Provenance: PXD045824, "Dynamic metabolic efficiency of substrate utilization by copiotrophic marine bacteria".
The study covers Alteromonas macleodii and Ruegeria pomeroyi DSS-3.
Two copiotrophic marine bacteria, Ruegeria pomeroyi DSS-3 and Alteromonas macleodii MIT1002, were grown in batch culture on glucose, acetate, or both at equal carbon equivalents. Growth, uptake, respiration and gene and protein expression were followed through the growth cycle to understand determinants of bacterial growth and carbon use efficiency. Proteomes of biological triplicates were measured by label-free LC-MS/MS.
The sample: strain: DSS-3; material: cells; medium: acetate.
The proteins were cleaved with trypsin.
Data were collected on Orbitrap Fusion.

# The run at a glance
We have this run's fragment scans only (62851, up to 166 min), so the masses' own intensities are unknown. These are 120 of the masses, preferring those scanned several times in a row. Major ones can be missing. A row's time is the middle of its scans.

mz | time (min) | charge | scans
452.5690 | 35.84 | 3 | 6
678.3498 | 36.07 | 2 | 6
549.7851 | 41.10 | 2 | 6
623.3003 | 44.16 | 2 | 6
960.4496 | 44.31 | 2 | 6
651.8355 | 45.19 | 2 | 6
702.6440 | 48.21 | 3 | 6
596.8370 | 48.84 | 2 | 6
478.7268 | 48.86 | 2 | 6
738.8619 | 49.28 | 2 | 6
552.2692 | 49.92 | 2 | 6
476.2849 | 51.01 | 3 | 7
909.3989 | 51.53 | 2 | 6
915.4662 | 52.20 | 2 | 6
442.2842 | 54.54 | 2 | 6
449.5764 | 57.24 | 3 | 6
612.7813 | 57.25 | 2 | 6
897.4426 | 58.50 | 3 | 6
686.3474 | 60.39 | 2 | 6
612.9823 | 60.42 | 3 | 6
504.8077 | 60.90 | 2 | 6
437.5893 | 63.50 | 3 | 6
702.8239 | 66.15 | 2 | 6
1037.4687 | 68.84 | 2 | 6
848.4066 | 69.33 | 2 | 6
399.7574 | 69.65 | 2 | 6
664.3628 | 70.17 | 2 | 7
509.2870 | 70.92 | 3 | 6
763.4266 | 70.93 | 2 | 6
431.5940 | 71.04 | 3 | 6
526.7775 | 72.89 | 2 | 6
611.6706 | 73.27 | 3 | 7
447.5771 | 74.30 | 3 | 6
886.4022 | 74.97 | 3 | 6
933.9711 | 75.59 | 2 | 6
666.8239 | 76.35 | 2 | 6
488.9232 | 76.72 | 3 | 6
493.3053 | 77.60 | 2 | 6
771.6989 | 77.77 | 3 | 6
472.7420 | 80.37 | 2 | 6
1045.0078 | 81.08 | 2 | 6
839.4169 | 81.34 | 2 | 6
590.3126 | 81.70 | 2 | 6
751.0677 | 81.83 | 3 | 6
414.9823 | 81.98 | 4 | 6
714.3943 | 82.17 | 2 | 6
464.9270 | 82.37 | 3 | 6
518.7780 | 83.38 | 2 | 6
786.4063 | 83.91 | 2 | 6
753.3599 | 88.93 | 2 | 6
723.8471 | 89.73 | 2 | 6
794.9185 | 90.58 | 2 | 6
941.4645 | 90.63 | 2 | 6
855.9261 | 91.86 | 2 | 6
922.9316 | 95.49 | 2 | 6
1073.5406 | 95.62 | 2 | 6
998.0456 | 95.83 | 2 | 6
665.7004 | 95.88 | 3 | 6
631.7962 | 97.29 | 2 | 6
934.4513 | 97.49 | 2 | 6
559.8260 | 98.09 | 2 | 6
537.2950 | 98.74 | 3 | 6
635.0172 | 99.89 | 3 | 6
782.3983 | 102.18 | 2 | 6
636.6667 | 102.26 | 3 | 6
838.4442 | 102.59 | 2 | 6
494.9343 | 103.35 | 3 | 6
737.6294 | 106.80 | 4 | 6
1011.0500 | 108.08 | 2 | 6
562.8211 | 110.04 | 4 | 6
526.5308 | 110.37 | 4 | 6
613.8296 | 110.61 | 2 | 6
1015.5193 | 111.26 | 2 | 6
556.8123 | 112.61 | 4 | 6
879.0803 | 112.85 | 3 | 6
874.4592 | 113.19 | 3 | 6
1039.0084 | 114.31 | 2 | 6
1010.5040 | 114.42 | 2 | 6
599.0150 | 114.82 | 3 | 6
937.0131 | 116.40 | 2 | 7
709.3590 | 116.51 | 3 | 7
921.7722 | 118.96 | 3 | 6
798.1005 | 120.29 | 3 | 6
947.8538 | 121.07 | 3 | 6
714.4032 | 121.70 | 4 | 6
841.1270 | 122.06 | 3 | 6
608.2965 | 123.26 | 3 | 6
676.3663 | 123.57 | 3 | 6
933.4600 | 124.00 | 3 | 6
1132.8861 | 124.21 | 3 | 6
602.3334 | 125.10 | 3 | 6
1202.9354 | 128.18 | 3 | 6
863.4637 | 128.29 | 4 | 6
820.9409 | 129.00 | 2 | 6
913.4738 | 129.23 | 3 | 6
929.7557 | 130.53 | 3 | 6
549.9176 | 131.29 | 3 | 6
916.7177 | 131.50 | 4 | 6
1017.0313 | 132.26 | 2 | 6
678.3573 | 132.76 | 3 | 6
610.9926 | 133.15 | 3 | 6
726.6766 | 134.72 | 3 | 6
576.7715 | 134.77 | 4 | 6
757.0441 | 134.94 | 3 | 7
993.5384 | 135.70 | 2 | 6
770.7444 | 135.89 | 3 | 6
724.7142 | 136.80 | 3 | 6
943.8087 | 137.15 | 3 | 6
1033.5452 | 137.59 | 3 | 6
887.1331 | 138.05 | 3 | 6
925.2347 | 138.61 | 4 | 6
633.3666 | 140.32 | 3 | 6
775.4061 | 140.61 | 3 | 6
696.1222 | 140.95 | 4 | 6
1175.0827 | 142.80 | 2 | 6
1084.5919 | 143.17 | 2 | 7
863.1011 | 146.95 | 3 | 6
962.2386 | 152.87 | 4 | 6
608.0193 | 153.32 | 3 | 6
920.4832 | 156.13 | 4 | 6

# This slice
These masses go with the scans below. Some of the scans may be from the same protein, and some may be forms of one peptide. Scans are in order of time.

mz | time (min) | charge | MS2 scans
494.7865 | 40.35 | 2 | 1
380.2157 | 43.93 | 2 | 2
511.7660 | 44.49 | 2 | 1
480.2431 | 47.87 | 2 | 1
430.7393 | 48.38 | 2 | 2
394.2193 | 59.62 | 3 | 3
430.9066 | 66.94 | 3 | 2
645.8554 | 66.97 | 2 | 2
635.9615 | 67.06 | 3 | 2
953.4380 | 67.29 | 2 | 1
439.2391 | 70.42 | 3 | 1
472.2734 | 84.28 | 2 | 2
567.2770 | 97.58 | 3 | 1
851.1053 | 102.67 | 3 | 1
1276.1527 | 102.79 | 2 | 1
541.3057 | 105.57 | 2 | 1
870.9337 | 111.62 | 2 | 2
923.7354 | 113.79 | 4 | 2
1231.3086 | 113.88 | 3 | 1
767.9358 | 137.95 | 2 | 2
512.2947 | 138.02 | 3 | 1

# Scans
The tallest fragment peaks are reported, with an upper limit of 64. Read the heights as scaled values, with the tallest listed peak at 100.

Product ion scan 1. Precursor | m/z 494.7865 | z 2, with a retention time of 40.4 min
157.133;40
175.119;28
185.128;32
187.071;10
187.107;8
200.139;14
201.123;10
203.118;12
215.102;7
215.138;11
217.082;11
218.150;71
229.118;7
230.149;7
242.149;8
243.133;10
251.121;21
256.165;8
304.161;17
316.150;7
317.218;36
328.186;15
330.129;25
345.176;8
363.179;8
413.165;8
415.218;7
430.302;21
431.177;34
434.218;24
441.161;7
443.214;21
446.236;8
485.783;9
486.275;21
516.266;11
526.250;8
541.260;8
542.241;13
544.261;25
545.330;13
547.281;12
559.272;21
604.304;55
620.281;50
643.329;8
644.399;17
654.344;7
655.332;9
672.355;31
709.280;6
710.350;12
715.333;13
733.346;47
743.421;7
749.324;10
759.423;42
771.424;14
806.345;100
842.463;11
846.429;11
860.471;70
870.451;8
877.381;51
Annotated peaks: 218.150 (y(2)), 317.218 (y(3)), 430.302 (y(4)), 545.330 (y(5)), 644.399 (y(6)), 759.423 (y(7)), 860.471 (y(8)), 230.149 (b(2)), 345.176 (b(3)), 559.272 (b(5)), 672.355 (b(6)), 771.424 (b(7)), 842.463 (b(8)), 200.139 (y(2)-H2O), 201.123 (y(2)-NH3), 541.260 (b(5)-H2O), 542.241 (b(5)-NH3), 654.344 (b(6)-H2O), 655.332 (b(6)-NH3), 485.783 (parent-H2O++), 486.275 (parent-NH3++), 316.150 (internal TDV), 328.186 (internal VDI), 330.129 (internal DVD), 431.177 (internal TDVD), 443.214 (internal DVDI)
Top candidate: KTDVDIVAK
Match confidence: secure, 99%
Not ruled out: none found
Likely co-fragmented peptide: LAGEGEAGMR (2+, m/z 495.74): 175.119 (y(1)), 185.128 (b(2)), 242.149 (b(3)), 363.179 (y(3)), 434.218 (y(4)), 620.281 (y(6)), 749.324 (y(7)), 806.345 (y(8)), 877.381 (y(9))

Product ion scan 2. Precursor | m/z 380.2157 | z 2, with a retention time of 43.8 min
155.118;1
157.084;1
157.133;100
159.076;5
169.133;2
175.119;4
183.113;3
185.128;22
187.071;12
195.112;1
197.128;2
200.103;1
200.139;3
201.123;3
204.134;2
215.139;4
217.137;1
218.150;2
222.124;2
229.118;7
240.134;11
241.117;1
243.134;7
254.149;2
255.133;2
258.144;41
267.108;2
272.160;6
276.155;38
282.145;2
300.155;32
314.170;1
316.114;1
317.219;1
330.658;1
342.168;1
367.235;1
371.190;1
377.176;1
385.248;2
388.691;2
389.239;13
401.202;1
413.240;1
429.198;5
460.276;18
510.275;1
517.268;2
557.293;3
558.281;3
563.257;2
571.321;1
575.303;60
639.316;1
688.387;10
Annotated peaks: 276.155 (y(2)), 389.239 (y(3)), 460.276 (y(4)), 575.303 (y(5)), 688.387 (y(6)), 185.128 (b(2)), 300.155 (b(3)), 371.190 (b(4)), 258.144 (y(2)-H2O), 557.293 (y(5)-H2O), 558.281 (y(5)-NH3), 282.145 (b(3)-H2O), 157.133 (a(2)), 272.160 (a(3)), 159.076 (internal DA-CO), 187.071 (internal DA), 201.123 (internal LD-CO), 215.139 (internal IE-CO), 229.118 (internal LD), 243.134 (internal IE), 314.170 (internal AIE), 413.240 (internal LDAI), 429.198 (internal DAIE)
Top candidate: ALDAIEK
Match confidence: favoured, 80%
Not ruled out: ALDALEK, outside chance, 20%

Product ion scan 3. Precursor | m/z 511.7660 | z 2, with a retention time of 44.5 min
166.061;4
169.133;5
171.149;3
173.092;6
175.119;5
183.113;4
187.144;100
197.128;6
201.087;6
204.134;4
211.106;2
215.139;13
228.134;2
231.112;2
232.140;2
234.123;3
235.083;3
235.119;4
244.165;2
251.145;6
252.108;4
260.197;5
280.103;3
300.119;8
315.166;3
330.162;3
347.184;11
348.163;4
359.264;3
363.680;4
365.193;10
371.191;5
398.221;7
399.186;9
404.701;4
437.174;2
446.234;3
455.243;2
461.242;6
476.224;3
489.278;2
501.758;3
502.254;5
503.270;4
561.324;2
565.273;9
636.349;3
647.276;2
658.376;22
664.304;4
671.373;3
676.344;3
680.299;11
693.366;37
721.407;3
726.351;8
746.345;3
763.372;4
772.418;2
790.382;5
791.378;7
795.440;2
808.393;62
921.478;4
Annotated peaks: 204.134 (y(2)), 489.278 (y(4)), 636.349 (y(5)), 693.366 (y(6)), 347.184 (y(6)++), 808.393 (y(7)), 404.701 (y(7)++), 921.478 (y(8)), 461.242 (y(8)++), 215.139 (b(2)), 330.162 (b(3)), 315.166 (y(3)-H2O), 676.344 (y(6)-NH3), 790.382 (y(7)-H2O), 197.128 (b(2)-H2O), 187.144 (a(2)), 476.224 (internal DGFR)
Top candidate: TLDGFREGK
Match confidence: secure, 99%
Not ruled out: none found
Likely co-fragmented peptide: LNHPSDVLK (2+, m/z 511.78): 228.134 (b(2)), 260.197 (y(2)), 359.264 (y(3)), 365.193 (b(3)), 561.324 (y(5)), 658.376 (y(6)), 664.304 (b(6)), 763.372 (b(7)), 795.440 (y(7))

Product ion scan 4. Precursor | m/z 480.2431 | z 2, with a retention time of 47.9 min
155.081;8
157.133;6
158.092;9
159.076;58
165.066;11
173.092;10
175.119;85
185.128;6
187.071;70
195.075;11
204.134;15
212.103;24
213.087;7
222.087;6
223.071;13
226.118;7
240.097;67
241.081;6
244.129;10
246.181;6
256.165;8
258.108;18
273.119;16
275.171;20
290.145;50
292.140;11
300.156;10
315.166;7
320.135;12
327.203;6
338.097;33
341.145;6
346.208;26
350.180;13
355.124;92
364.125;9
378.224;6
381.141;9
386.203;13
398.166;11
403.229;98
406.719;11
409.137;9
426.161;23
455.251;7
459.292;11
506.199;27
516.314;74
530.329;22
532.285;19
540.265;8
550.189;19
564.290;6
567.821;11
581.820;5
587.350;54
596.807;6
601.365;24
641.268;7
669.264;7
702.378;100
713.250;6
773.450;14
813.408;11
Annotated peaks: 175.119 (y(1)), 290.145 (y(2)), 403.229 (y(3)), 516.314 (y(4)), 587.350 (y(5)), 702.378 (y(6)), 258.108 (b(2)), 158.092 (y(1)-NH3), 273.119 (y(2)-NH3), 386.203 (y(3)-NH3), 813.408 (y(7)-NH3), 406.719 (y(7)-H2O++), 240.097 (b(2)-H2O), 241.081 (b(2)-NH3), 355.124 (b(3)-H2O), 426.161 (b(4)-H2O), 157.133 (internal AL-CO), 185.128 (internal AL), 300.156 (internal DAL)
Top candidate: EQDALIDR
Match confidence: secure, 99%
Not ruled out: none found
Likely co-fragmented peptide: DAATAAIAAGK (2+, m/z 480.26): 187.071 (b(2)), 204.134 (y(2)), 275.171 (y(3)), 346.208 (y(4)), 459.292 (y(5)), 530.329 (y(6)), 601.365 (y(7)), 773.450 (y(9))

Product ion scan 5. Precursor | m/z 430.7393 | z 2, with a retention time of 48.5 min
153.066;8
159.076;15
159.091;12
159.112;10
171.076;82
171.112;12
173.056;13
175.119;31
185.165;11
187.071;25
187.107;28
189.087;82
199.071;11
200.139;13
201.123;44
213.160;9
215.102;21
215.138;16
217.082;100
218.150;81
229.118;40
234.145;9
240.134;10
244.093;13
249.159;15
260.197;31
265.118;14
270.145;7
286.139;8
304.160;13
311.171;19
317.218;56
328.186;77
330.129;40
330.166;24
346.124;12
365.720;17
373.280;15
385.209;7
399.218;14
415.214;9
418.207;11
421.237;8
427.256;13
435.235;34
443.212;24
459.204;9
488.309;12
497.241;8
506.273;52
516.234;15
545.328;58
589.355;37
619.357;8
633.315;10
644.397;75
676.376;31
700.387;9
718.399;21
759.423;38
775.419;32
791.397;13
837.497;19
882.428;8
Compared with scan 1, this peptide measures about 128.09 Da lighter. The peaks in common include scan 1's y(2), y(3), y(5), y(6) and y(7). Shifted by that mass: scan 1's b(3) to 217.082 (b(2) here).
Annotated peaks: 218.150 (y(2)), 317.218 (y(3)), 545.328 (y(5)), 644.397 (y(6)), 759.423 (y(7)), 217.082 (b(2)), 200.139 (y(2)-H2O), 201.123 (y(2)-NH3), 199.071 (b(2)-H2O), 189.087 (a(2)), 328.186 (internal VDI), 330.129 (internal DVD), 427.256 (internal VDIV), 443.212 (internal DVDI)
Top candidate: TDVDIVAK
Match confidence: secure, 99%
Not ruled out: none found

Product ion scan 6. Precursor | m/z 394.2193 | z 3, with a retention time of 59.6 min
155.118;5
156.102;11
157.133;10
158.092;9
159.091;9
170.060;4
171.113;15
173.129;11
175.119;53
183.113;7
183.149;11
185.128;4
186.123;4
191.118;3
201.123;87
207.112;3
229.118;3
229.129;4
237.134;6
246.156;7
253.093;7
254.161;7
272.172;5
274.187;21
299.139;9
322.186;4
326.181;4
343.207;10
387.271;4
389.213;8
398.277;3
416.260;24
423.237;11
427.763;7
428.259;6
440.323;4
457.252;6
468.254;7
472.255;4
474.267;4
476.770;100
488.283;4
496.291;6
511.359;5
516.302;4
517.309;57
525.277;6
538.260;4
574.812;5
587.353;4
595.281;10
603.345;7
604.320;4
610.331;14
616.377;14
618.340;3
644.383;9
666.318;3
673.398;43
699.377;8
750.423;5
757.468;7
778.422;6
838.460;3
Annotated peaks: 175.119 (y(1)), 246.156 (y(2)), 343.207 (y(3)), 457.252 (y(4)), 229.129 (y(4)++), 699.377 (y(6)), 476.770 (y(8)++), 229.118 (b(2)), 468.254 (b(8)++), 158.092 (y(1)-NH3), 326.181 (y(3)-NH3), 838.460 (y(7)-NH3), 201.123 (a(2)), 254.161 (internal PR), 496.291 (internal PRLE), 610.331 (internal PRLEN)
Top candidate: DIPRLENPAR
Match confidence: secure, 99%
Not ruled out: none found
Likely co-fragmented peptide: KVVIAAGDTFR (3+, m/z 392.90): 322.186 (y(2)), 423.237 (y(3)), 440.323 (b(4)), 511.359 (b(5)), 538.260 (y(4)), 595.281 (y(5)), 666.318 (y(6))

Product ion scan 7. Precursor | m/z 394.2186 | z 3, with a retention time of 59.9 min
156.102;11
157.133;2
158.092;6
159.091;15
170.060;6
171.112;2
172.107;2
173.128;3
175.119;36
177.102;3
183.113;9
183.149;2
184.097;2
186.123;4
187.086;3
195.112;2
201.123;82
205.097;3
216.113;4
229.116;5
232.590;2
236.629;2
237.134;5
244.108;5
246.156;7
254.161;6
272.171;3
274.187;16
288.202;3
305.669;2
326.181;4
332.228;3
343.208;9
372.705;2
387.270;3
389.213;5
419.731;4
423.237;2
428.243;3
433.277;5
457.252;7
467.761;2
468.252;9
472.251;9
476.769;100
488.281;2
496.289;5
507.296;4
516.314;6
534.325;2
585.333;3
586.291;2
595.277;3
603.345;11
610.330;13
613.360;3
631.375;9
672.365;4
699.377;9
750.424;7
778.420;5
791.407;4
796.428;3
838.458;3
The same precursor as scan 6 and at about the same time. Shared peaks include scan 6's b(2), b(8)++, y(1), y(2), y(3), y(4), y(6) and y(8)++.
Annotated peaks: 175.119 (y(1)), 246.156 (y(2)), 343.208 (y(3)), 172.107 (y(3)++), 457.252 (y(4)), 586.291 (y(5)), 699.377 (y(6)), 428.243 (y(7)++), 476.769 (y(8)++), 229.116 (b(2)), 468.252 (b(8)++), 158.092 (y(1)-NH3), 326.181 (y(3)-NH3), 467.761 (y(8)-H2O++), 201.123 (a(2)), 254.161 (internal PR), 496.289 (internal PRLE), 610.330 (internal PRLEN)
Top candidate: DIPRLENPAR
Match confidence: secure, 99%
Not ruled out: none found

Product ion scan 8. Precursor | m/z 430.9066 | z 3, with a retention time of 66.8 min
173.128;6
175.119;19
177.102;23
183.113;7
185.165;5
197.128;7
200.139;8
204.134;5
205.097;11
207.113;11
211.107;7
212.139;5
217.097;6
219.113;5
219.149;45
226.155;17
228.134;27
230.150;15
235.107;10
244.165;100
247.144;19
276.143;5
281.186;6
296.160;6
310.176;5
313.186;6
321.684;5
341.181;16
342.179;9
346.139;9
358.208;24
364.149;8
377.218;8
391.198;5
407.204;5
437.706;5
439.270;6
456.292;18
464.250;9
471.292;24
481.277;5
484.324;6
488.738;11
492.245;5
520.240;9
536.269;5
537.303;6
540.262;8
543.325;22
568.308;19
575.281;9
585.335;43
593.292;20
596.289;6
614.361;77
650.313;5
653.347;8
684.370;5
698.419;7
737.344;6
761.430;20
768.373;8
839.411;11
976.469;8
Annotated peaks: 244.165 (y(2)), 358.208 (y(3)), 471.292 (y(4)), 585.335 (y(5)), 698.419 (y(6)), 230.150 (b(2)), 377.218 (b(3)), 464.250 (b(4)), 593.292 (b(5)), 226.155 (y(2)-H2O), 341.181 (y(3)-NH3), 568.308 (y(5)-NH3), 212.139 (b(2)-H2O), 575.281 (b(5)-H2O), 342.179 (internal NLN), 346.139 (internal FSE-H2O), 364.149 (internal FSE), 492.245 (internal KFSE)
Top candidate: TKFSELNLNPK
Match confidence: secure, 99%
Not ruled out: none found
Likely co-fragmented peptide: VFASPLAR (2+, m/z 430.75): 175.119 (y(1)), 247.144 (b(2)), 456.292 (y(4)), 543.325 (y(5)), 614.361 (y(6)), 761.430 (y(7))

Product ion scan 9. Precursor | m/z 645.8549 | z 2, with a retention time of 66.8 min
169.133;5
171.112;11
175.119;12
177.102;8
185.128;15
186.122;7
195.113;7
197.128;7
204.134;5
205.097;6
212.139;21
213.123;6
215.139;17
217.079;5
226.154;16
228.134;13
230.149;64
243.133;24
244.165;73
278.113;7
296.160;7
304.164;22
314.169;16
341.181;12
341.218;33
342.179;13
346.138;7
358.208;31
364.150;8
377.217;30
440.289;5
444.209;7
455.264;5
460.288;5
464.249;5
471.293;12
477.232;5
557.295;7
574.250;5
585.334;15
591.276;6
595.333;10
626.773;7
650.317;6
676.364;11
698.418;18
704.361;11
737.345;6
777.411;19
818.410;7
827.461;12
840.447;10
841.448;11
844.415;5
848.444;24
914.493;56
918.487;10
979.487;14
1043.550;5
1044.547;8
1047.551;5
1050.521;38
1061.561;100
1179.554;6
The same neutral mass as scan 8, at another charge and at about the same time. The peaks in common include that scan's b(2), b(3), b(4), y(2), y(3), y(4), y(5) and y(6).
Annotated peaks: 244.165 (y(2)), 358.208 (y(3)), 471.293 (y(4)), 585.334 (y(5)), 698.418 (y(6)), 827.461 (y(7)), 914.493 (y(8)), 1061.561 (y(9)), 595.333 (y(10)++), 230.149 (b(2)), 377.217 (b(3)), 464.249 (b(4)), 1047.551 (b(9)), 226.154 (y(2)-H2O), 341.181 (y(3)-NH3), 1043.550 (y(9)-H2O), 212.139 (b(2)-H2O), 213.123 (b(2)-NH3), 217.079 (internal SE), 228.134 (internal LN), 341.218 (internal LNL), 342.179 (internal NLN), 346.138 (internal FSE-H2O), 364.150 (internal FSE), 444.209 (internal SELN), 477.232 (internal FSEL)
Top candidate: TKFSELNLNPK
Match confidence: secure, 99%
Not ruled out: none found
Likely co-fragmented peptide: IEAMATSEALTR (2+, m/z 646.83): 175.119 (y(1)), 243.133 (b(2)), 314.169 (b(3)), 460.288 (y(4)), 676.364 (y(6)), 777.411 (y(7)), 848.444 (y(8)), 979.487 (y(9)), 1050.521 (y(10))

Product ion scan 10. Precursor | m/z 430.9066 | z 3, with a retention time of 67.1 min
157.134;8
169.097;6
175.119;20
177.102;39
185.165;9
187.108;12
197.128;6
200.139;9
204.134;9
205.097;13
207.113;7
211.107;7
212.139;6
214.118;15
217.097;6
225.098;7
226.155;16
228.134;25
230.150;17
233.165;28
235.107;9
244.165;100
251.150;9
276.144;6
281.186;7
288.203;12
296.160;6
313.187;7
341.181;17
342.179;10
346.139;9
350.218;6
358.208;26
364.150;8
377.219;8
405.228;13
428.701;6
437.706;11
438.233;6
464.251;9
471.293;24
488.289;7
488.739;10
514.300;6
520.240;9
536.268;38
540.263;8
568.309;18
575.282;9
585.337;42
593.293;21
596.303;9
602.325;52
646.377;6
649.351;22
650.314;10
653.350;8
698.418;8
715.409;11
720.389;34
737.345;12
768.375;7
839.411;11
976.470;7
Same precursor as scan 8 and at about the same time. Shared peaks include that scan's b(3), b(4), b(5), y(2), y(3), y(4), y(5) and y(6).
Annotated peaks: 244.165 (y(2)), 358.208 (y(3)), 471.293 (y(4)), 585.337 (y(5)), 698.418 (y(6)), 230.150 (b(2)), 377.219 (b(3)), 464.251 (b(4)), 593.293 (b(5)), 226.155 (y(2)-H2O), 341.181 (y(3)-NH3), 568.309 (y(5)-NH3), 405.228 (y(7)-H2O++), 212.139 (b(2)-H2O), 575.282 (b(5)-H2O), 342.179 (internal NLN), 346.139 (internal FSE-H2O), 364.150 (internal FSE)
Top candidate: TKFSELNLNPK
Match confidence: secure, 99%
Not ruled out: none found

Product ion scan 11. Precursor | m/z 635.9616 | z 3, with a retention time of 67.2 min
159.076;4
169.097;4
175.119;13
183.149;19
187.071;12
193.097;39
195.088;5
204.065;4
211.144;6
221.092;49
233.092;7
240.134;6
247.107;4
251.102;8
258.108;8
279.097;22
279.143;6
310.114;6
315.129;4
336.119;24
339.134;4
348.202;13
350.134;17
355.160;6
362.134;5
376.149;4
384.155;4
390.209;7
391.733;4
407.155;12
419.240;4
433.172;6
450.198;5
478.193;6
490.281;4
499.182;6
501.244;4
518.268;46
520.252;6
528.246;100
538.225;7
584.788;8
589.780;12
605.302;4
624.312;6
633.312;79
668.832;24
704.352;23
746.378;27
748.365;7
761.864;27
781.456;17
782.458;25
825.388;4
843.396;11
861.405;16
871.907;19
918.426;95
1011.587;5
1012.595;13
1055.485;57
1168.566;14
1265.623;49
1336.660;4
Annotated peaks: 175.119 (y(1)), 390.209 (y(3)), 518.268 (y(4)), 746.378 (y(6)), 861.405 (y(7)), 918.426 (y(8)), 1055.485 (y(9)), 528.246 (y(9)++), 1168.566 (y(10)), 584.788 (y(10)++), 1265.623 (y(11)), 633.312 (y(11)++), 1336.660 (y(12)), 668.832 (y(12)++), 704.352 (y(13)++), 761.864 (y(14)++), 843.396 (y(15)++), 871.907 (y(16)++), 221.092 (b(2)), 384.155 (b(3)), 499.182 (b(4)), 501.244 (y(4)-NH3), 624.312 (y(11)-H2O++), 193.097 (a(2)), 159.076 (internal DA-CO), 169.097 (internal AP), 183.149 (internal PI-CO), 187.071 (internal DA), 195.088 (internal HG), 211.144 (internal PI), 240.134 (internal AAP), 251.102 (internal YD-CO), 258.108 (internal DAA), 279.097 (internal YD), 310.114 (internal HGD), 336.119 (internal GYD), 348.202 (internal PIH), 350.134 (internal YDA), 355.160 (internal DAAP), 407.155 (internal GYDA), 419.240 (internal APIH), 520.252 (internal PIHGD)
Top candidate: YGYDAAPIHGDLDQSQR
Match confidence: secure, 99%
Not ruled out: none found

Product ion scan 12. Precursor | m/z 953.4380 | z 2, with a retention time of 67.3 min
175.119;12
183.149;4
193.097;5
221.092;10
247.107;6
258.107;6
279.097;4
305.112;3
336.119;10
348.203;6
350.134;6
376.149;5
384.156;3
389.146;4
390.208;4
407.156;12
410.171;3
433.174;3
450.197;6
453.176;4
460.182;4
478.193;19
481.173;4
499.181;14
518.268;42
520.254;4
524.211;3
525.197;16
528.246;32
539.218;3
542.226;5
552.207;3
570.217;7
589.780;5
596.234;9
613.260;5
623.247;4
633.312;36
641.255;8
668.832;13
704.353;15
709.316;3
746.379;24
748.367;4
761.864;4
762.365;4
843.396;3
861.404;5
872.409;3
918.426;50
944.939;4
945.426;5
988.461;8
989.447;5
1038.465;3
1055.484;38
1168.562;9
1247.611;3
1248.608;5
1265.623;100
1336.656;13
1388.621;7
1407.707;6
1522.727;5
Same neutral mass as scan 11, in a different charge state and at about the same time. Shared peaks include that scan's y(10), y(11), y(11)++, y(12), y(12)++, y(13)++, y(14)++ and y(15)++.
Annotated peaks: 175.119 (y(1)), 390.208 (y(3)), 518.268 (y(4)), 746.379 (y(6)), 861.404 (y(7)), 918.426 (y(8)), 1055.484 (y(9)), 528.246 (y(9)++), 1168.562 (y(10)), 1265.623 (y(11)), 633.312 (y(11)++), 1336.656 (y(12)), 668.832 (y(12)++), 1407.707 (y(13)), 704.353 (y(13)++), 1522.727 (y(14)), 761.864 (y(14)++), 843.396 (y(15)++), 221.092 (b(2)), 384.156 (b(3)), 499.181 (b(4)), 570.217 (b(5)), 641.255 (b(6)), 1388.621 (b(13)), 1038.465 (y(9)-NH3), 1247.611 (y(11)-H2O), 481.173 (b(4)-H2O), 552.207 (b(5)-H2O), 623.247 (b(6)-H2O), 193.097 (a(2)), 542.226 (a(5)), 613.260 (a(6)), 258.107 (internal DAA), 279.097 (internal YD), 336.119 (internal GYD), 348.203 (internal PIH), 350.134 (internal YDA), 407.156 (internal GYDA), 520.254 (internal PIHGD), 762.365 (y(14)++ isotope)
Top candidate: YGYDAAPIHGDLDQSQR
Match confidence: secure, 99%
Not ruled out: none found

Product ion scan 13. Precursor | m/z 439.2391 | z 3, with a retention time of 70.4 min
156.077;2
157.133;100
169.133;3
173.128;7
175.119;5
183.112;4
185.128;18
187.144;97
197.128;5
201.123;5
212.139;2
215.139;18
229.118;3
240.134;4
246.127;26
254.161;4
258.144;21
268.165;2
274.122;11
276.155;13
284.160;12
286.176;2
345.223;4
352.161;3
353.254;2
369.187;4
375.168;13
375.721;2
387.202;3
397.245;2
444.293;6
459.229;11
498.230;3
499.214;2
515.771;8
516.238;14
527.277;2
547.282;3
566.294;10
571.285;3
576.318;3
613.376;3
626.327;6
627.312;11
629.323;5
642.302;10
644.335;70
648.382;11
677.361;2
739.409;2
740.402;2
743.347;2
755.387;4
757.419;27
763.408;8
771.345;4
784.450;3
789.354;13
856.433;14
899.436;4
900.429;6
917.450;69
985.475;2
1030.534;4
Annotated peaks: 276.155 (y(2)), 547.282 (y(4)), 644.335 (y(5)), 757.419 (y(6)), 917.450 (y(7)), 459.229 (y(7)++), 1030.534 (y(8)), 515.771 (y(8)++), 566.294 (y(9)++), 185.128 (b(2)), 286.176 (b(3)), 258.144 (y(2)-H2O), 626.327 (y(5)-H2O), 627.312 (y(5)-NH3), 739.409 (y(6)-H2O), 899.436 (y(7)-H2O), 900.429 (y(7)-NH3), 268.165 (b(3)-H2O), 157.133 (a(2)), 187.144 (internal IT-CO), 197.128 (internal IT-H2O), 215.139 (internal IT), 246.127 (internal LC[+57.0215]-CO), 254.161 (internal PR), 274.122 (internal LC[+57.0215]), 369.187 (internal PRD), 375.168 (internal TLC[+57.0215]), 498.230 (internal PRDE), 527.277 (internal C[+57.0215]IPR)
Top candidate: AITLC[+57.0215]IPRDEK
Match confidence: secure, 99%
Not ruled out: none found

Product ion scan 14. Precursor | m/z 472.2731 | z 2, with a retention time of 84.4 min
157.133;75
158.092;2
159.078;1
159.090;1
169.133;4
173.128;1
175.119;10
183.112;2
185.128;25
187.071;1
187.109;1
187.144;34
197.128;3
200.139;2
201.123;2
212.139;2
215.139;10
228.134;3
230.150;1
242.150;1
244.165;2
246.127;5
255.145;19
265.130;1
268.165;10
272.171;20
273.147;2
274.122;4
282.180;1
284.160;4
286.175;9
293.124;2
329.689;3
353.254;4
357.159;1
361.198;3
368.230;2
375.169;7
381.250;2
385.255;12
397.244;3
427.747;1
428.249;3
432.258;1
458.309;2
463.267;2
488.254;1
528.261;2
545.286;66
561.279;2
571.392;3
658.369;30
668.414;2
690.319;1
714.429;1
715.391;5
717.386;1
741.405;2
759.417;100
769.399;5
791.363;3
Relative to scan 13, the neutral mass is about 372.16 Da lighter. Shared peaks include scan 13's b(2) and b(3). Shifted by that mass, divided by the ion's charge: that scan's y(4) to 175.119 (y(1) here), y(5) to 272.171 (y(2) here), y(6) to 385.255 (y(3) here), y(7) to 545.286 (y(4) here), y(7)++ to 273.147 (y(4)++ here).
Annotated peaks: 175.119 (y(1)), 272.171 (y(2)), 385.255 (y(3)), 545.286 (y(4)), 273.147 (y(4)++), 658.369 (y(5)), 329.689 (y(5)++), 759.417 (y(6)), 185.128 (b(2)), 286.175 (b(3)), 158.092 (y(1)-NH3), 255.145 (y(2)-NH3), 368.230 (y(3)-NH3), 528.261 (y(4)-NH3), 741.405 (y(6)-H2O), 427.747 (y(7)-H2O++), 268.165 (b(3)-H2O), 381.250 (b(4)-H2O), 157.133 (a(2)), 463.267 (parent-H2O++), 187.144 (internal IT-CO), 197.128 (internal IT-H2O), 215.139 (internal IT), 246.127 (internal LC[+57.0215]-CO), 274.122 (internal LC[+57.0215]), 357.159 (internal TLC[+57.0215]-H2O), 375.169 (internal TLC[+57.0215]), 488.254 (internal ITLC[+57.0215])
Top candidate: AITLC[+57.0215]IPR
Match confidence: secure, 99%
Not ruled out: none found

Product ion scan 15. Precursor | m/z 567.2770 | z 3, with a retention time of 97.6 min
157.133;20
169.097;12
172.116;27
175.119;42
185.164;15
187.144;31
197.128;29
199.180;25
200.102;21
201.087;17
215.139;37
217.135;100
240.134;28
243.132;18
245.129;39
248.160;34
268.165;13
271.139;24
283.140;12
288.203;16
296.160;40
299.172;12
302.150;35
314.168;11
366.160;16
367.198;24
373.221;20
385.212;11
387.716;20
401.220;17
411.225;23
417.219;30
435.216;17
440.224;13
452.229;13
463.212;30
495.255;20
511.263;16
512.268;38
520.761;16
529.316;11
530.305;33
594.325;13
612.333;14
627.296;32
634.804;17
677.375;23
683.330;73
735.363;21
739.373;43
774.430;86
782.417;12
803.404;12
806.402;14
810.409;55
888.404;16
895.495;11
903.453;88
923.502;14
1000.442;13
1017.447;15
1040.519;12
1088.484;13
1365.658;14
Annotated peaks: 248.160 (y(2)), 411.225 (y(3)), 512.268 (y(4)), 627.296 (y(5)), 888.404 (y(7)), 1017.447 (y(8)), 1088.484 (y(9)), 243.132 (b(2)), 314.168 (b(3)), 612.333 (b(6)), 296.160 (b(3)-H2O), 367.198 (b(4)-H2O), 495.255 (b(5)-H2O), 594.325 (b(6)-H2O), 215.139 (a(2)), 271.139 (internal AAQ), 299.172 (internal AQV)
Top candidate: ELAAQVAENFDTYTK
Match confidence: secure, 99%
Not ruled out: none found
Likely co-fragmented peptide: ARPDAVEALPFLGQGR (3+, m/z 566.31): 175.119 (y(1)), 417.219 (y(4)), 440.224 (b(4)), 511.263 (b(5)), 530.305 (y(5)), 677.375 (y(6)), 739.373 (b(7)), 810.409 (b(8))

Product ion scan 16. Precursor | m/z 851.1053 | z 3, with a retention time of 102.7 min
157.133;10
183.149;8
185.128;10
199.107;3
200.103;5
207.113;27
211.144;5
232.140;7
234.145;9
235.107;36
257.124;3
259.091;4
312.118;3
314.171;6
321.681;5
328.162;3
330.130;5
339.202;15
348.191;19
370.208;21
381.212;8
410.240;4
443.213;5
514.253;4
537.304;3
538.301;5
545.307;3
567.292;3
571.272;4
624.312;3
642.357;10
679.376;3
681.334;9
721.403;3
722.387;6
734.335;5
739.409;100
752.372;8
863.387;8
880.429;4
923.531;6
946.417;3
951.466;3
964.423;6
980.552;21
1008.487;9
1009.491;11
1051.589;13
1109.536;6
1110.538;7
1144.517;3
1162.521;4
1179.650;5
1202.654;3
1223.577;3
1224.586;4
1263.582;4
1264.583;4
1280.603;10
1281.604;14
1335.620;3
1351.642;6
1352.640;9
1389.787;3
Annotated peaks: 232.140 (y(2)), 545.307 (y(5)), 642.357 (y(6)), 321.681 (y(6)++), 739.409 (y(7)), 370.208 (y(7)++), 923.531 (y(9)), 980.552 (y(10)), 1051.589 (y(11)), 1179.650 (y(12)), 1389.787 (y(14)), 185.128 (b(2)), 314.171 (b(3)), 443.213 (b(4)), 514.253 (b(5)), 571.272 (b(6)), 734.335 (b(7)), 964.423 (b(9)), 1162.521 (b(11)), 721.403 (y(7)-H2O), 722.387 (y(7)-NH3), 946.417 (b(9)-H2O), 1144.517 (b(11)-H2O), 157.133 (a(2)), 183.149 (internal PI-CO), 199.107 (internal TP), 200.103 (internal QA), 211.144 (internal PI), 257.124 (internal QAG), 259.091 (internal EE), 312.118 (internal EEA-H2O), 328.162 (internal QAGA), 330.130 (internal EEA), 339.202 (internal PIQ), 410.240 (internal PIQA), 537.304 (internal PTPIQ), 538.301 (internal PIQAGA)
Top candidate: AIEEAGYETPTPIQAGAIPPALEGR
Match confidence: secure, 99%
Not ruled out: none found
Likely co-fragmented peptide: SFLAGNTGAQAGGWFSK (2+, m/z 849.91): 234.145 (y(2)), 235.107 (b(2)), 348.191 (b(3)), 381.212 (y(3)), 567.292 (y(4)), 624.312 (y(5)), 681.334 (y(6)), 752.372 (y(7)), 880.429 (y(8)), 951.466 (y(9)), 1008.487 (y(10)), 1109.536 (y(11)), 1223.577 (y(12)), 1280.603 (y(13)), 1351.642 (y(14))

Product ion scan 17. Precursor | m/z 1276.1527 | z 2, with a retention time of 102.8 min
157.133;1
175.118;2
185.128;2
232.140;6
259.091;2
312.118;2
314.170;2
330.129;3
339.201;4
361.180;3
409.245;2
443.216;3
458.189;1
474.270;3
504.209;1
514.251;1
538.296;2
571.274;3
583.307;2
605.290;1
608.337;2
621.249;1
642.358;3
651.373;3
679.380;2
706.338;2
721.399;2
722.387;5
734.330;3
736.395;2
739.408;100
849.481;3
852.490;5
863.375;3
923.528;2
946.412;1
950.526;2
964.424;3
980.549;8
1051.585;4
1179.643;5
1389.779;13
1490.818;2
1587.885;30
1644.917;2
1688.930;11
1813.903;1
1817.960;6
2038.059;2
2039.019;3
The same neutral mass as scan 16, at another charge and at about the same time. The peaks in common include scan 16's y(2), y(6), y(7), y(9), y(10), y(11), y(12) and y(14).
Annotated peaks: 175.118 (y(1)), 232.140 (y(2)), 361.180 (y(3)), 474.270 (y(4)), 642.358 (y(6)), 739.408 (y(7)), 852.490 (y(8)), 923.528 (y(9)), 980.549 (y(10)), 1051.585 (y(11)), 1179.643 (y(12)), 1389.779 (y(14)), 1490.818 (y(15)), 1587.885 (y(16)), 1688.930 (y(17)), 1817.960 (y(18)), 2038.059 (y(20)), 185.128 (b(2)), 314.170 (b(3)), 443.216 (b(4)), 514.251 (b(5)), 571.274 (b(6)), 734.330 (b(7)), 863.375 (b(8)), 964.424 (b(9)), 721.399 (y(7)-H2O), 722.387 (y(7)-NH3), 946.412 (b(9)-H2O), 157.133 (a(2)), 706.338 (a(7)), 259.091 (internal EE), 312.118 (internal EEA-H2O), 330.129 (internal EEA), 339.201 (internal PIQ), 409.245 (internal PTPI), 538.296 (internal PIQAGA), 608.337 (internal PTPIQA)
Top candidate: AIEEAGYETPTPIQAGAIPPALEGR
Match confidence: secure, 99%
Not ruled out: none found

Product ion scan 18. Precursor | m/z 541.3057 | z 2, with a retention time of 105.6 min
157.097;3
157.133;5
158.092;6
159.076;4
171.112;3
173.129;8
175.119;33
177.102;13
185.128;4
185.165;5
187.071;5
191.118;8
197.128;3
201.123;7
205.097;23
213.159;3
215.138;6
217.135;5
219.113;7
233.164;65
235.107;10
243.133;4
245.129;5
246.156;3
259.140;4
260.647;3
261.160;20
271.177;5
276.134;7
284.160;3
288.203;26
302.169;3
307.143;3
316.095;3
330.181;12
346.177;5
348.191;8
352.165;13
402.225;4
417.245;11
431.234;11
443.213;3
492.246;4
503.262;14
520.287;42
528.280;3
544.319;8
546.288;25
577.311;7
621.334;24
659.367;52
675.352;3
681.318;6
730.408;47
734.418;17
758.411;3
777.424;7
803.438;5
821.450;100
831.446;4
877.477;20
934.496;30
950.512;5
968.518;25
Annotated peaks: 175.119 (y(1)), 520.287 (y(4)), 260.647 (y(4)++), 621.334 (y(5)), 734.418 (y(6)), 821.450 (y(7)), 968.518 (y(8)), 261.160 (b(2)), 348.191 (b(3)), 158.092 (y(1)-NH3), 259.140 (y(2)-NH3), 503.262 (y(4)-NH3), 302.169 (y(5)-H2O++), 803.438 (y(7)-H2O), 402.225 (y(7)-H2O++), 950.512 (y(8)-H2O), 330.181 (b(3)-H2O), 233.164 (a(2)), 173.129 (internal SL-CO), 197.128 (internal LT-H2O), 201.123 (internal SL), 215.138 (internal LT), 217.135 (internal PF-CO), 235.107 (internal FS), 245.129 (internal PF), 346.177 (internal TPF)
Top candidate: IFSLTPFTR
Match confidence: secure, 99%
Not ruled out: none found
Likely co-fragmented peptide: FGFALEEIR (2+, m/z 541.29): 205.097 (b(2)), 288.203 (y(2)), 352.165 (b(3)), 417.245 (y(3)), 546.288 (y(4)), 659.367 (y(5)), 730.408 (y(6)), 877.477 (y(7)), 934.496 (y(8))

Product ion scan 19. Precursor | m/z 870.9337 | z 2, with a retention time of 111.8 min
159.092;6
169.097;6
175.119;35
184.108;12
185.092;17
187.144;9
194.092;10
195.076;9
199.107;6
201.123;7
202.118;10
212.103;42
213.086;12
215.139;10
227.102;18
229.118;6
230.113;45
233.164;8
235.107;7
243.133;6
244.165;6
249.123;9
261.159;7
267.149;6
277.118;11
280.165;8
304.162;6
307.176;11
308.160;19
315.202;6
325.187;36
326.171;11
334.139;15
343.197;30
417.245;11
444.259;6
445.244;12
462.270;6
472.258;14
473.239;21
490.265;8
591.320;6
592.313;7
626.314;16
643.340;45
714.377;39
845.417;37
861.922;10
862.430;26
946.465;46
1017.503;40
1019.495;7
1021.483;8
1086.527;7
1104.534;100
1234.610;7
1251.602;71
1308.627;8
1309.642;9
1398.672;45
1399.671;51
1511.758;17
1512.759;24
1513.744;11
Annotated peaks: 175.119 (y(1)), 304.162 (y(2)), 417.245 (y(3)), 643.340 (y(5)), 714.377 (y(6)), 845.417 (y(7)), 946.465 (y(8)), 1017.503 (y(9)), 1104.534 (y(10)), 1251.602 (y(11)), 1398.672 (y(12)), 1511.758 (y(13)), 230.113 (b(2)), 343.197 (b(3)), 490.265 (b(4)), 1086.527 (y(10)-H2O), 212.103 (b(2)-H2O), 213.086 (b(2)-NH3), 325.187 (b(3)-H2O), 326.171 (b(3)-NH3), 472.258 (b(4)-H2O), 473.239 (b(4)-NH3), 202.118 (a(2)), 315.202 (a(3)), 462.270 (a(4)), 861.922 (parent-H2O++), 169.097 (internal AP), 187.144 (internal TL-CO), 199.107 (internal PE-CO), 215.139 (internal TL), 227.102 (internal PE), 233.164 (internal LF-CO), 235.107 (internal FS), 243.133 (internal EI), 261.159 (internal LF), 1399.671 (y(12) isotope), 1512.759 (y(13) isotope)
Top candidate: QTLFFSATMAPEIER
Match confidence: secure, 99%
Not ruled out: none found

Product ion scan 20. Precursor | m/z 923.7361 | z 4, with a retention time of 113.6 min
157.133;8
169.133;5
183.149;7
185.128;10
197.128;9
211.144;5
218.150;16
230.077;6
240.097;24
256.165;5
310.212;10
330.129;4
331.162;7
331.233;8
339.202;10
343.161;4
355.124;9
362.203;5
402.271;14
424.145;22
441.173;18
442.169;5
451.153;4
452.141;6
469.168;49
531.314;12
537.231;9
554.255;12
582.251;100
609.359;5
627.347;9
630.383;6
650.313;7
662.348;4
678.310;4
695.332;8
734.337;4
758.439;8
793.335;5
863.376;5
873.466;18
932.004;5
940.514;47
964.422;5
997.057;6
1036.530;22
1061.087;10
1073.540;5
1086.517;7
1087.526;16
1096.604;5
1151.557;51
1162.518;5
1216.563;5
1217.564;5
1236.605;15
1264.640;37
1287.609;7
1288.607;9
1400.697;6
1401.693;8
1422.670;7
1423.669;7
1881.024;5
Relative to scan 16, the neutral mass is about 1140.62 Da heavier. Shared peaks include scan 16's b(2), b(7), b(9) and b(11). Moved by the same mass, divided by the ion's charge: that scan's y(7)++ to 940.514 (y(19)++ here).
Annotated peaks: 362.203 (y(4)), 662.348 (y(7)), 940.514 (y(19)++), 627.347 (y(19)+++), 997.057 (y(20)++), 1061.087 (y(22)++), 1096.604 (y(23)++), 185.128 (b(2)), 734.337 (b(7)), 863.376 (b(8)), 964.422 (b(9)), 1162.518 (b(11)), 932.004 (y(19)-NH3++), 157.133 (a(2))
Top candidate: AIEEAGYETPTPIQAGAIPPALEGRDVLGIAQTGTGK
Match confidence: probable, 90%
Not ruled out: none found

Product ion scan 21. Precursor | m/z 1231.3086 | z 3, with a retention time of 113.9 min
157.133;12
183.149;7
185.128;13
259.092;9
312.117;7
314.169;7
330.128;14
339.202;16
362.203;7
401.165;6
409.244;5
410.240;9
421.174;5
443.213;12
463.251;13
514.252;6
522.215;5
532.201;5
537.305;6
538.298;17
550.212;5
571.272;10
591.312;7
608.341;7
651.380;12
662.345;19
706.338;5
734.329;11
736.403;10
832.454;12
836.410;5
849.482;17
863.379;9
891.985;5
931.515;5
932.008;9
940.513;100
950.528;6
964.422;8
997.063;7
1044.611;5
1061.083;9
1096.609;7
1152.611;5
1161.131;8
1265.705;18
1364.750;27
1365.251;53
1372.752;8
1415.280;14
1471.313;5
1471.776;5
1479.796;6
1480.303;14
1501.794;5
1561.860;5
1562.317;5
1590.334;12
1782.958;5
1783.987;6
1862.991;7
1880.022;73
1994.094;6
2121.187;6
Same neutral mass as scan 20, in a different charge state and at about the same time. Recurring here: that scan's b(8), b(9), y(4), y(7), y(19)++, y(20)++, y(22)++ and y(23)++.
Annotated peaks: 362.203 (y(4)), 463.251 (y(5)), 591.312 (y(6)), 662.345 (y(7)), 832.454 (y(9)), 1044.611 (y(11)), 1372.752 (y(14)), 1501.794 (y(15)), 1782.958 (y(18)), 891.985 (y(18)++), 1880.022 (y(19)), 940.513 (y(19)++), 997.063 (y(20)++), 2121.187 (y(22)), 1061.083 (y(22)++), 1096.609 (y(23)++), 1265.705 (y(26)++), 1364.750 (y(28)++), 1415.280 (y(29)++), 1479.796 (y(30)++), 185.128 (b(2)), 314.169 (b(3)), 443.213 (b(4)), 514.252 (b(5)), 571.272 (b(6)), 734.329 (b(7)), 863.379 (b(8)), 964.422 (b(9)), 1862.991 (y(19)-NH3), 931.515 (y(19)-H2O++), 932.008 (y(19)-NH3++), 157.133 (a(2)), 706.338 (a(7)), 259.092 (internal EE), 312.117 (internal EEA-H2O), 330.128 (internal EEA), 339.202 (internal PIQ), 409.244 (internal PTPI), 410.240 (internal PIQA), 421.174 (internal EAGY), 537.305 (internal PTPIQ), 538.298 (internal PIQAGA), 608.341 (internal PTPIQA), 1365.251 (y(28)++ isotope), 1480.303 (y(30)++ isotope)
Top candidate: AIEEAGYETPTPIQAGAIPPALEGRDVLGIAQTGTGK
Match confidence: secure, 99%
Not ruled out: none found

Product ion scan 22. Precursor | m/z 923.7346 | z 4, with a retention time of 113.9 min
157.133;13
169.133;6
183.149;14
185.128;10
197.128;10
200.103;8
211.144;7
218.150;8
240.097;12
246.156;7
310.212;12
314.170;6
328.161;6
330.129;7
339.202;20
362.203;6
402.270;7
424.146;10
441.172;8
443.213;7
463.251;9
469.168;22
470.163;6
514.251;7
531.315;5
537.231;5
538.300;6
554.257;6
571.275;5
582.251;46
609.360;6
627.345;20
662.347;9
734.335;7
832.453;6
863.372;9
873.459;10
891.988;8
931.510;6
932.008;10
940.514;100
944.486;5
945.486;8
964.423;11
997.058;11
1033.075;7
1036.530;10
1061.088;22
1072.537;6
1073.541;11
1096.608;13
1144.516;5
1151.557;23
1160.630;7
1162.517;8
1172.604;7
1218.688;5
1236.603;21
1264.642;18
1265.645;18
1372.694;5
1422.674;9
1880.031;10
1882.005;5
The same neutral mass as scan 21, at another charge and at about the same time. Shared peaks include scan 21's y(7), y(9), y(18)++, y(19), y(19)++, y(20)++, y(22)++ and y(23)++.
Annotated peaks: 362.203 (y(4)), 463.251 (y(5)), 662.347 (y(7)), 832.453 (y(9)), 891.988 (y(18)++), 1880.031 (y(19)), 940.514 (y(19)++), 627.345 (y(19)+++), 997.058 (y(20)++), 1061.088 (y(22)++), 1096.608 (y(23)++), 1160.630 (y(24)++), 185.128 (b(2)), 314.170 (b(3)), 443.213 (b(4)), 514.251 (b(5)), 571.275 (b(6)), 734.335 (b(7)), 863.372 (b(8)), 964.423 (b(9)), 1162.517 (b(11)), 931.510 (y(19)-H2O++), 932.008 (y(19)-NH3++), 1144.516 (b(11)-H2O), 157.133 (a(2)), 183.149 (internal PI-CO), 200.103 (internal QA), 211.144 (internal PI), 328.161 (internal QAGA), 330.129 (internal EEA), 339.202 (internal PIQ), 538.300 (internal PIQAGA)
Top candidate: AIEEAGYETPTPIQAGAIPPALEGRDVLGIAQTGTGK
Match confidence: secure, 99%
Not ruled out: none found

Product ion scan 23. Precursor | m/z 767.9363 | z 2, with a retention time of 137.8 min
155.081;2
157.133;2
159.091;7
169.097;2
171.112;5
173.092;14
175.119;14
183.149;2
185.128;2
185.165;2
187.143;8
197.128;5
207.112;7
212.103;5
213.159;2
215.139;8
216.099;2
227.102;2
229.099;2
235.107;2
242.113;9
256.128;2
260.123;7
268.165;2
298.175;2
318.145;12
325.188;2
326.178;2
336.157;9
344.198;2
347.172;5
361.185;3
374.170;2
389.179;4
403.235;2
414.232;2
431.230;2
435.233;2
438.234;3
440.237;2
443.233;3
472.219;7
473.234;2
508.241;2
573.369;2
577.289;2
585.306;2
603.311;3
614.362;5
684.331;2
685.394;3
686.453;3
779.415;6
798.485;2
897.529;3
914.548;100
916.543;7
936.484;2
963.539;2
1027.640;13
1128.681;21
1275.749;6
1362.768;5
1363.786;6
Annotated peaks: 175.119 (y(1)), 573.369 (y(5)), 686.453 (y(6)), 914.548 (y(8)), 1027.640 (y(9)), 1128.681 (y(10)), 1275.749 (y(11)), 1362.768 (y(12)), 173.092 (b(2)), 260.123 (b(3)), 508.241 (b(5)), 897.529 (y(8)-NH3), 155.081 (b(2)-H2O), 242.113 (b(3)-H2O), 389.179 (b(4)-H2O), 603.311 (b(6)-H2O), 157.133 (internal LA-CO), 185.128 (internal LA), 187.143 (internal TL-CO), 197.128 (internal TL-H2O), 207.112 (internal SF-CO), 215.139 (internal TL), 229.099 (internal PM), 235.107 (internal SF), 318.145 (internal SFT-H2O), 336.157 (internal SFT), 443.233 (internal TLPM)
Top candidate: TASFTLPMITLLAR
Match confidence: secure, 99%
Not ruled out: none found

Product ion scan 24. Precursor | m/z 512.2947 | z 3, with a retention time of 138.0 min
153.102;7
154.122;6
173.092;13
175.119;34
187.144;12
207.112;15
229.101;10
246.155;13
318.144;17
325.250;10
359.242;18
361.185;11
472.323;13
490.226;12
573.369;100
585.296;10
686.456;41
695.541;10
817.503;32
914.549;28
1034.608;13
Same neutral mass as scan 23, at another charge and at about the same time. Recurring here: scan 23's b(2), y(1), y(5), y(6) and y(8).
Annotated peaks: 175.119 (y(1)), 246.155 (y(2)), 359.242 (y(3)), 472.323 (y(4)), 573.369 (y(5)), 686.456 (y(6)), 817.503 (y(7)), 914.549 (y(8)), 173.092 (b(2)), 490.226 (b(5)-H2O), 229.101 (internal PM)
Top candidate: TASFTLPMITLLAR
Match confidence: secure, 99%
Not ruled out: none found

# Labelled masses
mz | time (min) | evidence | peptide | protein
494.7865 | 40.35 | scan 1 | KTDVDIVAK | rhlE
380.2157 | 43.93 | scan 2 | ALDAIEK (I or L uncertain) | rhlE
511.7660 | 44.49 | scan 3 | TLDGFREGK | rhlE
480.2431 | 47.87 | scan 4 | EQDALIDR | rhlE
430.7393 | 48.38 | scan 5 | TDVDIVAK | rhlE
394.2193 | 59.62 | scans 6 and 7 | DIPRLENPAR | rhlE
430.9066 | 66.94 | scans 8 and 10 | TKFSELNLNPK | rhlE
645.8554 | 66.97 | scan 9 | TKFSELNLNPK | rhlE
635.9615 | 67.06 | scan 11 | YGYDAAPIHGDLDQSQR | rhlE
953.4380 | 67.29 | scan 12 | YGYDAAPIHGDLDQSQR | rhlE
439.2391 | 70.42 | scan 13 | AITLC[+57.0215]IPRDEK | rhlE
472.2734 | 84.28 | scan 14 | AITLC[+57.0215]IPR | rhlE
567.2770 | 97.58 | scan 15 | ELAAQVAENFDTYTK | rhlE
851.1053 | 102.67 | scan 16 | AIEEAGYETPTPIQAGAIPPALEGR | rhlE
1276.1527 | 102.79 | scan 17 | AIEEAGYETPTPIQAGAIPPALEGR | rhlE
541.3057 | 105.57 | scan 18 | IFSLTPFTR | rhlE
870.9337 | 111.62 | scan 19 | QTLFFSATMAPEIER | rhlE
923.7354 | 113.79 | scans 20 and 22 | AIEEAGYETPTPIQAGAIPPALEGRDVLGIAQTGTGK | rhlE
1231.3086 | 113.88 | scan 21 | AIEEAGYETPTPIQAGAIPPALEGRDVLGIAQTGTGK | rhlE
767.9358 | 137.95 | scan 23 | TASFTLPMITLLAR | rhlE
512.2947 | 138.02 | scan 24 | TASFTLPMITLLAR | rhlE

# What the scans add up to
- Scans 1, 2, 3, 4, 5, 6, 7, 8, 9, 10, 11, 12, 13, 14, 15, 16, 17, 18, 19, 20, 21, 22, 23 and 24: 16 peptides of DEAD-box ATP-dependent RNA helicase RhpA (rhlE, Q5LTH1). These scans cover residues 2-12, 16-66, 84-98, 115-122, 171-194, 262-270, 275-291, 294-302, 352-369 and 374-383 of its 471 residues.